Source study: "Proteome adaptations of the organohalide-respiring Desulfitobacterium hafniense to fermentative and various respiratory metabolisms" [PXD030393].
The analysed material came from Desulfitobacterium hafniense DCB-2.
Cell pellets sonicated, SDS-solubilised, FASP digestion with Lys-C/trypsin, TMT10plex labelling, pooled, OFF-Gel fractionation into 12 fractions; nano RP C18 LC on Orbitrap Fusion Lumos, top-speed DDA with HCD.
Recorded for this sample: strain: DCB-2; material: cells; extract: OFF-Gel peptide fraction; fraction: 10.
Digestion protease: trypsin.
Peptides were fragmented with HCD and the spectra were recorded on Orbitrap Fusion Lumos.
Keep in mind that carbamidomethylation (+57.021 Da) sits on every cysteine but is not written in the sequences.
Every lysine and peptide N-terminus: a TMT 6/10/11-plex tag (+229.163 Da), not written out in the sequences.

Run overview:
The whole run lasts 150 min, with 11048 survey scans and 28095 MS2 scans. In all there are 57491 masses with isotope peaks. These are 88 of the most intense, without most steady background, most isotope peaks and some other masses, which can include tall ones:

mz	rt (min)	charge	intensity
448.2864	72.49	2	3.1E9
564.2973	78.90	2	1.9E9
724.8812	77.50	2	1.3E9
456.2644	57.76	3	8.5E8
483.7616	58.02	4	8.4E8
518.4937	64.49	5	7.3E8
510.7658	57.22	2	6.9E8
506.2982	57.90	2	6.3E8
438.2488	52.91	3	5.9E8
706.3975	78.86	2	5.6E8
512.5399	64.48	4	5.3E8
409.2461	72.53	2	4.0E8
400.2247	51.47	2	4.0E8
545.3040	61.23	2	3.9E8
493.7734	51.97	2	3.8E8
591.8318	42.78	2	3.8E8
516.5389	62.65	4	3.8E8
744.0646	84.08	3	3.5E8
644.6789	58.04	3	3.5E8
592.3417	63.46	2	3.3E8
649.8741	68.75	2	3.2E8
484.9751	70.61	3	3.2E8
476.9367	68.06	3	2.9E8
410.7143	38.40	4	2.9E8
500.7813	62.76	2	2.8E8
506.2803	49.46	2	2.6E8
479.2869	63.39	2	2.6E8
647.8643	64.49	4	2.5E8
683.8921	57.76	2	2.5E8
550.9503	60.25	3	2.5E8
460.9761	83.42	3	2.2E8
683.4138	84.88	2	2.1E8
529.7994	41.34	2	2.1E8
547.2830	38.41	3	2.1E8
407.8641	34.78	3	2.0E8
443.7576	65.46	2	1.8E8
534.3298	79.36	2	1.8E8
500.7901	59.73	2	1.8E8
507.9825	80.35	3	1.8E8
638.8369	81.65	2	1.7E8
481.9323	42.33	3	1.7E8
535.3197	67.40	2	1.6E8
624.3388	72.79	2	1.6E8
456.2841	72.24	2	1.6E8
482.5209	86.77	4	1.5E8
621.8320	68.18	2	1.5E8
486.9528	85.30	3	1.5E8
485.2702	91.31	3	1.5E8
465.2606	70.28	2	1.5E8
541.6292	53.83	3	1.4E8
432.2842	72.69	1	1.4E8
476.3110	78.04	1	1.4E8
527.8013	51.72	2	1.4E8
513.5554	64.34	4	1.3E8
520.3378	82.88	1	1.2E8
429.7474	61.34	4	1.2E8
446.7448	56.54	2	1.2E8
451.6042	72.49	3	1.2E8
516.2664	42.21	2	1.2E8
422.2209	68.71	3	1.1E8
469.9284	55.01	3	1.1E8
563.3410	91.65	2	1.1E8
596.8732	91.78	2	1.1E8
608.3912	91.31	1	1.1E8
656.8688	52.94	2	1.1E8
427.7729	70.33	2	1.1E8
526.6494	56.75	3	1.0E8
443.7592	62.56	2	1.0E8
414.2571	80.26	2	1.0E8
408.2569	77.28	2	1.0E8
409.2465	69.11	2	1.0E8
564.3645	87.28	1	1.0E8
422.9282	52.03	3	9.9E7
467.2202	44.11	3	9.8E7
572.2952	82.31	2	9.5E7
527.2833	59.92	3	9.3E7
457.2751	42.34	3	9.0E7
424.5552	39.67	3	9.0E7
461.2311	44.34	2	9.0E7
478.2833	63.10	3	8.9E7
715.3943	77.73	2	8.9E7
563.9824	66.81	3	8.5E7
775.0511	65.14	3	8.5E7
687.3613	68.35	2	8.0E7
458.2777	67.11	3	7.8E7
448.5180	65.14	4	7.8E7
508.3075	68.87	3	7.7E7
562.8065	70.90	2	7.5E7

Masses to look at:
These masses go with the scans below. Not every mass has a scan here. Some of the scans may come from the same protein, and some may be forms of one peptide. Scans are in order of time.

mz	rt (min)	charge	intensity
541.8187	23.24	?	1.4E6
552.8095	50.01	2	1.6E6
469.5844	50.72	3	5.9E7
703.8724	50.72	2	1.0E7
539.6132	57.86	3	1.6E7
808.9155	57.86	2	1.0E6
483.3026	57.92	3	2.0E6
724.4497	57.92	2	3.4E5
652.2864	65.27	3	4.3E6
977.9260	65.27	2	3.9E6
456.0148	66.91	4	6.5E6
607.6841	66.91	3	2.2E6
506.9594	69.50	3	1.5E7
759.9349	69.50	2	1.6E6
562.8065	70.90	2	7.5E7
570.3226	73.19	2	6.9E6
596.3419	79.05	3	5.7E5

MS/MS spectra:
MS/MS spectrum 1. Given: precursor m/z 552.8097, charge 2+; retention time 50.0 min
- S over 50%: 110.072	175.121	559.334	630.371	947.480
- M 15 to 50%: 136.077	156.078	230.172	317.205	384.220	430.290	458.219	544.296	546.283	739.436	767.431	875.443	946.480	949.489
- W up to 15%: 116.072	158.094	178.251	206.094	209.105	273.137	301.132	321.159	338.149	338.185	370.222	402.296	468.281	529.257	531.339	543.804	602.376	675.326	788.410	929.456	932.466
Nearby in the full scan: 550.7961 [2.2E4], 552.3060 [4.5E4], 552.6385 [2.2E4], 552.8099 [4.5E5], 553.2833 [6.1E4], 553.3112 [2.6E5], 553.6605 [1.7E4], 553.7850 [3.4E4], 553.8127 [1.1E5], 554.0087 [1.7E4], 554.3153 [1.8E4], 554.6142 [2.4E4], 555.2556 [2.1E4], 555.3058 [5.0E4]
Annotation: y(1) +R = 175.121; y(2) +Y = 338.185; y(4) +AH = 546.283; y(5) +E = 675.326; y(6) +L = 788.410; b(1) +S = 317.205; b(2) +L = 430.290; b(3) +E = 559.334; b(4) +A = 630.371; b(5) +H = 767.431; b(5) 2+ = 384.220; y(1)-NH3 = 158.094; y(2)-NH3 = 321.159; y(3)-NH3 = 458.219; y(4)-NH3 = 529.257; a(2) = 402.296; a(3) = 531.339; a(4) = 602.376; a(5) = 739.436; prec-H2O 2+ = 543.804; prec-NH3 2+ = 544.296; int AH = 209.105; int HY-CO = 273.137; int HY = 301.132; int EAH = 338.149; imm. H = 110.072; imm. Y = 136.077; cleaved tag = 230.172
Proposed peptide: SLEAHYR
How sure: 0.99
Source protein: Pyruvate, phosphate dikinase (Dhaf_4251, B8FUI7)

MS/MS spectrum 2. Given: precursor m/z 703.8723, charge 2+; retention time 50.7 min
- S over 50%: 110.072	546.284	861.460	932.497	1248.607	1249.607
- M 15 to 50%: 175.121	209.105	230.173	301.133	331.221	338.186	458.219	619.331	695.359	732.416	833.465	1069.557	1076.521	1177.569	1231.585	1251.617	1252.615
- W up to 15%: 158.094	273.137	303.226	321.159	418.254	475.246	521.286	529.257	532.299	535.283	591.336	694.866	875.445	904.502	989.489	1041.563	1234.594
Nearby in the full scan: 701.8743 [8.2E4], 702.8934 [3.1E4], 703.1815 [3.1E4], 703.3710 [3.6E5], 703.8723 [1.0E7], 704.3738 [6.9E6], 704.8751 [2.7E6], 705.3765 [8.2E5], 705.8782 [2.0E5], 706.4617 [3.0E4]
Against scan 1, the neutral mass is about 302.13 Da heavier. The peaks in common include scan 1's y(1), y(2) and y(4). Moved by the same mass: that scan's b(1) to 619.331 (b(4) here), b(2) to 732.416 (b(5) here), b(3) to 861.460 (b(6) here), b(4) to 932.497 (b(7) here), b(5) to 1069.557 (b(8) here).
Annotation: y(1) +R = 175.121; y(2) +Y = 338.186; y(3) +H = 475.246; y(4) +A = 546.284; y(7) +SLE = 875.445; y(8) +N = 989.489; y(9) +S = 1076.521; b(1) +T = 331.221; b(2) +S = 418.254; b(3) +N = 532.299; b(4) +S = 619.331; b(5) +L = 732.416; b(6) +E = 861.460; b(7) +A = 932.497; b(8) +H = 1069.557; b(8) 2+ = 535.283; y(1)-NH3 = 158.094; y(2)-NH3 = 321.159; y(3)-NH3 = 458.219; y(4)-NH3 = 529.257; a(1) = 303.226; a(4) = 591.336; a(6) = 833.465; a(7) = 904.502; a(8) = 1041.563; prec-H2O 2+ = 694.866; prec-NH3 2+ = 695.359; int AH = 209.105; int HY-CO = 273.137; int HY = 301.133; imm. H = 110.072; cleaved tag = 230.173
Proposed peptide: TSNSLEAHYR
How sure: 0.99
Source protein: Pyruvate, phosphate dikinase (Dhaf_4251, B8FUI7)

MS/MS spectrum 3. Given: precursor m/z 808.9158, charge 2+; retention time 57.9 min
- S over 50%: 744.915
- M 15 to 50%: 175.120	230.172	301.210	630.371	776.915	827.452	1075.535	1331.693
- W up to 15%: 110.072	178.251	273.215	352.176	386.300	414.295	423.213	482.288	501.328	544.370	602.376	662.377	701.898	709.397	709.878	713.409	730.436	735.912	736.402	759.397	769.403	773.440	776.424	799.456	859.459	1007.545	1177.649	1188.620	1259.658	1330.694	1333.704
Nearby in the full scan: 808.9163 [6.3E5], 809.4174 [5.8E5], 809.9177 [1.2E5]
Annotation: y(1) +R = 175.120; y(4) +LGH = 482.288; b(1) +A = 301.210; b(2) +L = 414.295; b(3) +S = 501.328; b(4) +E = 630.371; y(3)-NH3 = 352.176; y(6)-CH4SO = 662.377; y(7)-CH4SO = 776.424; b(5)-CH4SO = 713.409; b(5)-H2O = 759.397; b(6)-CH4SO = 827.452; a(1) = 273.215; a(2) = 386.300; a(4) = 602.376; prec-CH4SO 2+ = 776.915; imm. H = 110.072; cleaved tag = 230.172
Proposed peptide: ALSEM(ox)NPM(ox)LGHR
How sure: 0.99
Source protein: Pyruvate, phosphate dikinase (Dhaf_4251, B8FUI7)

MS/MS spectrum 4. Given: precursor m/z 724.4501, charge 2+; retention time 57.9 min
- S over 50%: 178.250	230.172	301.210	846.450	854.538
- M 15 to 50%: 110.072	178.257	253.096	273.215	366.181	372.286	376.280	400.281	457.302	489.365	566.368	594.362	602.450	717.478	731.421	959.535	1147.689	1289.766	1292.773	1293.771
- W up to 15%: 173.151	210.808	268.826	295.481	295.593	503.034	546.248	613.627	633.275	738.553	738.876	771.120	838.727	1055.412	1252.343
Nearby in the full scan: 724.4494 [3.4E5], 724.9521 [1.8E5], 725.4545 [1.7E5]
Annotation: y(1) +K = 376.280; y(2) +L = 489.365; y(3) +I = 602.450; y(4) +D = 717.478; y(5) +H = 854.538; y(8) +VGH = 1147.689; b(1) +A = 301.210; b(2) +V = 400.281; b(3) +G = 457.302; b(4) +H = 594.362; b(5) +H = 731.421; b(6) +D = 846.450; b(7) +I = 959.535; a(1) = 273.215; a(2) = 372.286; a(4) = 566.368; int HD = 253.096; int HDI = 366.181; imm. H = 110.072; cleaved tag = 230.172
Proposed peptide: AVGHHDILK
How sure: 0.99
Source protein: Uncharacterized protein (Dhaf_0597, B8FV17)

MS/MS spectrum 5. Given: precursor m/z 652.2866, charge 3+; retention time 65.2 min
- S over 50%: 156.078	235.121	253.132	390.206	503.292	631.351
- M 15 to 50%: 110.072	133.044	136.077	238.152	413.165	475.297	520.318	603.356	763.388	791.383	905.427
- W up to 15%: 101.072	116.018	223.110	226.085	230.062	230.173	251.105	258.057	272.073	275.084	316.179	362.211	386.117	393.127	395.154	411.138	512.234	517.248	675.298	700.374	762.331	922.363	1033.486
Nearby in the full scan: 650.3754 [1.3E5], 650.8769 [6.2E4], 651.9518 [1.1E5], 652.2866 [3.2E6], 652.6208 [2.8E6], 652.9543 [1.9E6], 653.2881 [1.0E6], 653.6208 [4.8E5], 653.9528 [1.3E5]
Annotation: y(1) +H = 156.078; y(2) +P = 253.132; y(3) +C = 413.165; y(4) +V = 512.234; y(5) +Y = 675.298; y(6) +S = 762.331; y(7) +C = 922.363; b(1) +C = 390.206; b(2) +I = 503.292; b(3) +Q = 631.351; b(4) +C = 791.383; b(5) +N = 905.427; b(6) +Q = 1033.486; y(2)-H2O = 235.121; y(3)-H2O = 395.154; a(1) = 362.211; a(2) = 475.297; a(3) = 603.356; a(4) = 763.388; int SY-CO = 223.110; int SY = 251.105; int CN = 275.084; int CSY-H2O = 393.127; int CSY = 411.138; imm. Q = 101.072; imm. H = 110.072; imm. C(cam) = 133.044; imm. Y = 136.077; cleaved tag = 230.173
Proposed peptide: CIQCNQCSYVCPH
How sure: 0.99
Source protein: Pyruvate:ferredoxin oxidoreductase (Dhaf_0054, B8FY18)

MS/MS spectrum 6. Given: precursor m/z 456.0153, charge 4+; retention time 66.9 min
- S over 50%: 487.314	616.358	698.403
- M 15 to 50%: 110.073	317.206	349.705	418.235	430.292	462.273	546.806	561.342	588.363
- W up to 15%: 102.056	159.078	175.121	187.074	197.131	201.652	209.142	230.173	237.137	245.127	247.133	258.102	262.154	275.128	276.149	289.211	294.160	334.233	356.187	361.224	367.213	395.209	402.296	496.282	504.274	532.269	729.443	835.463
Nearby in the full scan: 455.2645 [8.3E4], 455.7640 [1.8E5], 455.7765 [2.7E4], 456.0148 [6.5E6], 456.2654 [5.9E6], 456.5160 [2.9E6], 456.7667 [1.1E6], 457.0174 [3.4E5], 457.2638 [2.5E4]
Annotation: y(1) +R = 175.121; y(2) +S = 262.154; y(3) +V = 361.224; y(4) +T = 462.273; y(5) +V = 561.342; y(6) +H = 698.403; y(6) 2+ = 349.705; y(7) +H = 835.463; y(7) 2+ = 418.235; y(9) 2+ +GV = 496.282; y(10) 2+ +T = 546.806; b(1) +S = 317.206; b(2) +I = 430.292; b(3) +G = 487.314; b(4) +E = 616.358; b(5) +I = 729.443; y(2)-NH3 = 245.127; a(1) = 289.211; a(2) = 402.296; a(4) = 588.363; int TG = 159.078; int GE = 187.074; int VH-CO = 209.142; int VH = 237.137; int HH-CO = 247.133; int HH = 275.128; int GVH = 294.160; int TGVH = 395.209; imm. E = 102.056; imm. H = 110.073; cleaved tag = 230.173
Proposed peptide: SIGEITGVHHVTVSR
How sure: 0.99
Source protein: Cyclic nucleotide-binding protein (Dhaf_0733, B8FW11)

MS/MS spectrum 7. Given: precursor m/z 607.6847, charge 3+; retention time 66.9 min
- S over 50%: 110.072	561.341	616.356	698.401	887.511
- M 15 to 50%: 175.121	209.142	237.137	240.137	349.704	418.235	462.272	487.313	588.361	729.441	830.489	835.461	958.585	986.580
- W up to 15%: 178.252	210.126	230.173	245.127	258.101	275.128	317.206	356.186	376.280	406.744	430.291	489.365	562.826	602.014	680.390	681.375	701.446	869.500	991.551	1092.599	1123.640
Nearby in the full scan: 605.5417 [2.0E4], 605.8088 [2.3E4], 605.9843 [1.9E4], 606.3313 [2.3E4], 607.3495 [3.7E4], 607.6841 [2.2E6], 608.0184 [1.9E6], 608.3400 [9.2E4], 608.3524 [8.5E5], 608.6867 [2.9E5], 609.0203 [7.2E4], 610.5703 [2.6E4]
Same neutral mass as scan 6, in a different charge state and at about the same time. Shared peaks include scan 6's b(5), y(1), y(4), y(5), y(6), y(6) 2+, y(7) and y(7) 2+.
Annotation: y(1) +R = 175.121; y(4) +TVS = 462.272; y(5) +V = 561.341; y(6) +H = 698.401; y(6) 2+ = 349.704; y(7) +H = 835.461; y(7) 2+ = 418.235; y(9) +GV = 991.551; y(10) +T = 1092.599; b(1) +S = 317.206; b(2) +I = 430.291; b(3) +G = 487.313; b(4) +E = 616.356; b(5) +I = 729.441; b(6) +T = 830.489; b(7) +G = 887.511; b(8) +V = 986.580; b(9) +H = 1123.640; b(11) 2+ +HV = 680.390; y(2)-NH3 = 245.127; y(6)-NH3 = 681.375; b(7)-H2O = 869.500; a(4) = 588.361; a(5) = 701.446; a(8) = 958.585; int VH-CO = 209.142; int VH = 237.137; int HH = 275.128; imm. H = 110.072; cleaved tag = 230.173
Proposed peptide: SIGEITGVHHVTVSR
How sure: 0.99
Source protein: Cyclic nucleotide-binding protein (Dhaf_0733, B8FW11)

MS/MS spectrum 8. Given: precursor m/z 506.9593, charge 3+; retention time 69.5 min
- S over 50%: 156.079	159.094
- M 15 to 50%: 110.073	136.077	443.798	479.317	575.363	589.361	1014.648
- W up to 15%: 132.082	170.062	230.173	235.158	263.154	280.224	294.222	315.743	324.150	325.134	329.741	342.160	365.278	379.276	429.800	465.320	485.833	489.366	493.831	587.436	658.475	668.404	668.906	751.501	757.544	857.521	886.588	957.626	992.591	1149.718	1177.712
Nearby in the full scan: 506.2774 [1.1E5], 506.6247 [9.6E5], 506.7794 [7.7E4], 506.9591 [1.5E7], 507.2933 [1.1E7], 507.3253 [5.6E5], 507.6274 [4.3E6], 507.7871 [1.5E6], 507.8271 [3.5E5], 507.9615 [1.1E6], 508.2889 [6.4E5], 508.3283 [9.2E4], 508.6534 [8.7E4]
Annotation: y(1) +H = 156.079; y(2) +W = 342.160; b(1) +K = 587.436; b(1) 2+ = 294.222; b(2) +A = 658.475; b(2) 2+ = 329.741; b(3) +V = 757.544; b(3) 2+ = 379.276; b(4) +E = 886.588; b(4) 2+ = 443.798; b(5) +A = 957.626; b(5) 2+ = 479.317; b(6) +G = 1014.648; b(7) +Y = 1177.712; b(7) 2+ = 589.361; y(2)-H2O = 324.150; a(7) = 1149.718; imm. H = 110.073; imm. Y = 136.077; imm. W = 159.094; cleaved tag = 230.173
Proposed peptide: KAVEAGYWH
How sure: 0.99
Source protein: Pyruvate:ferredoxin oxidoreductase (Dhaf_0054, B8FY18)

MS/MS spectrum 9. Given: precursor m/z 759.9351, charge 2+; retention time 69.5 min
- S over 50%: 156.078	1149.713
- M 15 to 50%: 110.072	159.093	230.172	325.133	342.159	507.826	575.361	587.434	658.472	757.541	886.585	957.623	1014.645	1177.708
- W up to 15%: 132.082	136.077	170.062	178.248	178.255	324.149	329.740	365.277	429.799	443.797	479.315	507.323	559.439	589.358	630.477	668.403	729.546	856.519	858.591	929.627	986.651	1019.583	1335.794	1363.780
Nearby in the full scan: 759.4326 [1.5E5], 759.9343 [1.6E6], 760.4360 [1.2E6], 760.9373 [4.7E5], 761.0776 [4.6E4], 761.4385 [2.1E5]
Same neutral mass as scan 8, at another charge and at about the same time. Shared peaks include scan 8's b(4) 2+, b(5), b(5) 2+, b(6), b(7), b(7) 2+, y(1) and y(2).
Annotation: y(1) +H = 156.078; y(2) +W = 342.159; b(1) +K = 587.434; b(2) +A = 658.472; b(3) +V = 757.541; b(4) +E = 886.585; b(4) 2+ = 443.797; b(5) +A = 957.623; b(5) 2+ = 479.315; b(6) +G = 1014.645; b(6) 2+ = 507.826; b(7) +Y = 1177.708; b(7) 2+ = 589.358; b(8) +W = 1363.780; y(2)-H2O = 324.149; a(1) = 559.439; a(2) = 630.477; a(3) = 729.546; a(4) = 858.591; a(5) = 929.627; a(6) = 986.651; a(7) = 1149.713; a(8) = 1335.794; imm. H = 110.072; imm. Y = 136.077; imm. W = 159.093; cleaved tag = 230.172
Proposed peptide: KAVEAGYWH
How sure: 0.99
Source protein: Pyruvate:ferredoxin oxidoreductase (Dhaf_0054, B8FY18)

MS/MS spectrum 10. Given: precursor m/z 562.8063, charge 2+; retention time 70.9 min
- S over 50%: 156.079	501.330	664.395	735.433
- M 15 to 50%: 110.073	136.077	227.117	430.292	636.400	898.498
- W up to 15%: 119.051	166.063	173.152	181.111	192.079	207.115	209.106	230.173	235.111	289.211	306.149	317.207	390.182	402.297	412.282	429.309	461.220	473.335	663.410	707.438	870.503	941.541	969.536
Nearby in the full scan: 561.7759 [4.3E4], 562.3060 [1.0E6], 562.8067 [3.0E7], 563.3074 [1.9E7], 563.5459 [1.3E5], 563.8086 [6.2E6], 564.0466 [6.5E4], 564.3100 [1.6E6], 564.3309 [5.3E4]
Annotation: y(1) +H = 156.079; y(2) +A = 227.117; y(3) +Y = 390.182; y(4) +A = 461.220; b(1) +S = 317.207; b(2) +L = 430.292; b(3) +A = 501.330; b(4) +Y = 664.395; b(5) +A = 735.433; b(6) +Y = 898.498; b(7) +A = 969.536; y(2)-H2O = 209.106; b(2)-H2O = 412.282; a(1) = 289.211; a(2) = 402.297; a(3) = 473.335; a(4) = 636.400; a(5) = 707.438; a(6) = 870.503; a(7) = 941.541; int AY-CO = 207.115; int AY = 235.111; int AYA = 306.149; imm. H = 110.073; imm. Y = 136.077; cleaved tag = 230.173
Proposed peptide: SLAYAYAH
How sure: 0.99
Source protein: Large ribosomal subunit protein bL20 (rplT, B8FZK2)

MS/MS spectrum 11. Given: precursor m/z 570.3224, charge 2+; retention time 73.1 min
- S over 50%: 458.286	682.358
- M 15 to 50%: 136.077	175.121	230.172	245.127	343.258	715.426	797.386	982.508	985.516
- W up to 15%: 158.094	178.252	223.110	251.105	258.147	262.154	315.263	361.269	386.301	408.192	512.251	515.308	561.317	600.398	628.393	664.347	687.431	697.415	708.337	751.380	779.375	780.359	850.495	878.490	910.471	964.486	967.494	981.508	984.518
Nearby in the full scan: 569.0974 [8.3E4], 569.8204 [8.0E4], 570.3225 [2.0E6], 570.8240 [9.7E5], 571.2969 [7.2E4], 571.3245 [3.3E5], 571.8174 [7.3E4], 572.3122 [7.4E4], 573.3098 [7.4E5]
Annotation: y(1) +R = 175.121; y(2) +S = 262.154; y(4) +SY = 512.251; y(6) +GL = 682.358; y(7) +N(deam) = 797.386; b(1) +L = 343.258; b(2) +N(deam) = 458.286; b(3) +G = 515.308; b(4) +L = 628.393; b(5) +S = 715.426; b(6) +Y = 878.490; y(1)-NH3 = 158.094; y(2)-NH3 = 245.127; y(3)-NH3 = 408.192; y(6)-H2O = 664.347; y(7)-H2O = 779.375; y(7)-NH3 = 780.359; b(5)-H2O = 697.415; a(1) = 315.263; a(4) = 600.398; a(5) = 687.431; a(6) = 850.495; prec-H2O 2+ = 561.317; int SY-CO = 223.110; int SY = 251.105; int GLS = 258.147; imm. Y = 136.077; cleaved tag = 230.172
Proposed peptide: LN(deam)GLSYSR
How sure: 0.99
Source protein: Large ribosomal subunit protein bL20 (rplT, B8FZK2)

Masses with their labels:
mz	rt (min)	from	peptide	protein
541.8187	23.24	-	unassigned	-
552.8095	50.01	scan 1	SLEAHYR	Pyruvate, phosphate dikinase (B8FUI7)
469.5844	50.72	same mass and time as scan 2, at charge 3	TSNSLEAHYR	Pyruvate, phosphate dikinase (B8FUI7)
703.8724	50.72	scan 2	TSNSLEAHYR	Pyruvate, phosphate dikinase (B8FUI7)
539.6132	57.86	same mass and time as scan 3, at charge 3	ALSEM(ox)NPM(ox)LGHR	Pyruvate, phosphate dikinase (B8FUI7)
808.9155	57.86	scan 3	ALSEM(ox)NPM(ox)LGHR	Pyruvate, phosphate dikinase (B8FUI7)
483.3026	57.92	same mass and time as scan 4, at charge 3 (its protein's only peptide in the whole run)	AVGHHDILK	Uncharacterized protein (B8FV17) (rests on one peptide)
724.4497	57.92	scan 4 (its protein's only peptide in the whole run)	AVGHHDILK	Uncharacterized protein (B8FV17) (rests on one peptide)
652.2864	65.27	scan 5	CIQCNQCSYVCPH	Pyruvate:ferredoxin oxidoreductase (B8FY18)
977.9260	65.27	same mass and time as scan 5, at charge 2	CIQCNQCSYVCPH	Pyruvate:ferredoxin oxidoreductase (B8FY18)
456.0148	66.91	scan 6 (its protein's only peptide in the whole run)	SIGEITGVHHVTVSR	Cyclic nucleotide-binding protein (B8FW11) (rests on one peptide)
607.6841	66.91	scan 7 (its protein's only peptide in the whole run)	SIGEITGVHHVTVSR	Cyclic nucleotide-binding protein (B8FW11) (rests on one peptide)
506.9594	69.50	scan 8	KAVEAGYWH	Pyruvate:ferredoxin oxidoreductase (B8FY18)
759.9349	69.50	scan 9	KAVEAGYWH	Pyruvate:ferredoxin oxidoreductase (B8FY18)
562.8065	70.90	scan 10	SLAYAYAH	rplT
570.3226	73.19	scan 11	LN(deam)GLSYSR	rplT
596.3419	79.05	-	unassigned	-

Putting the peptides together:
- Scans 1, 2 and 3: 3 peptides of Pyruvate, phosphate dikinase (Dhaf_4251, B8FUI7). These scans cover residues 308-317 and 660-671 of its 882 residues.
- Scans 5, 8 and 9: 2 peptides of Pyruvate:ferredoxin oxidoreductase (Dhaf_0054, B8FY18). These scans cover residues 691-703 and 1093-1101 of its 1176 residues.
- Scans 10 and 11: 2 peptides of Large ribosomal subunit protein bL20 (rplT, B8FZK2). These scans cover residues 42-49 and 71-78 of its 120 residues.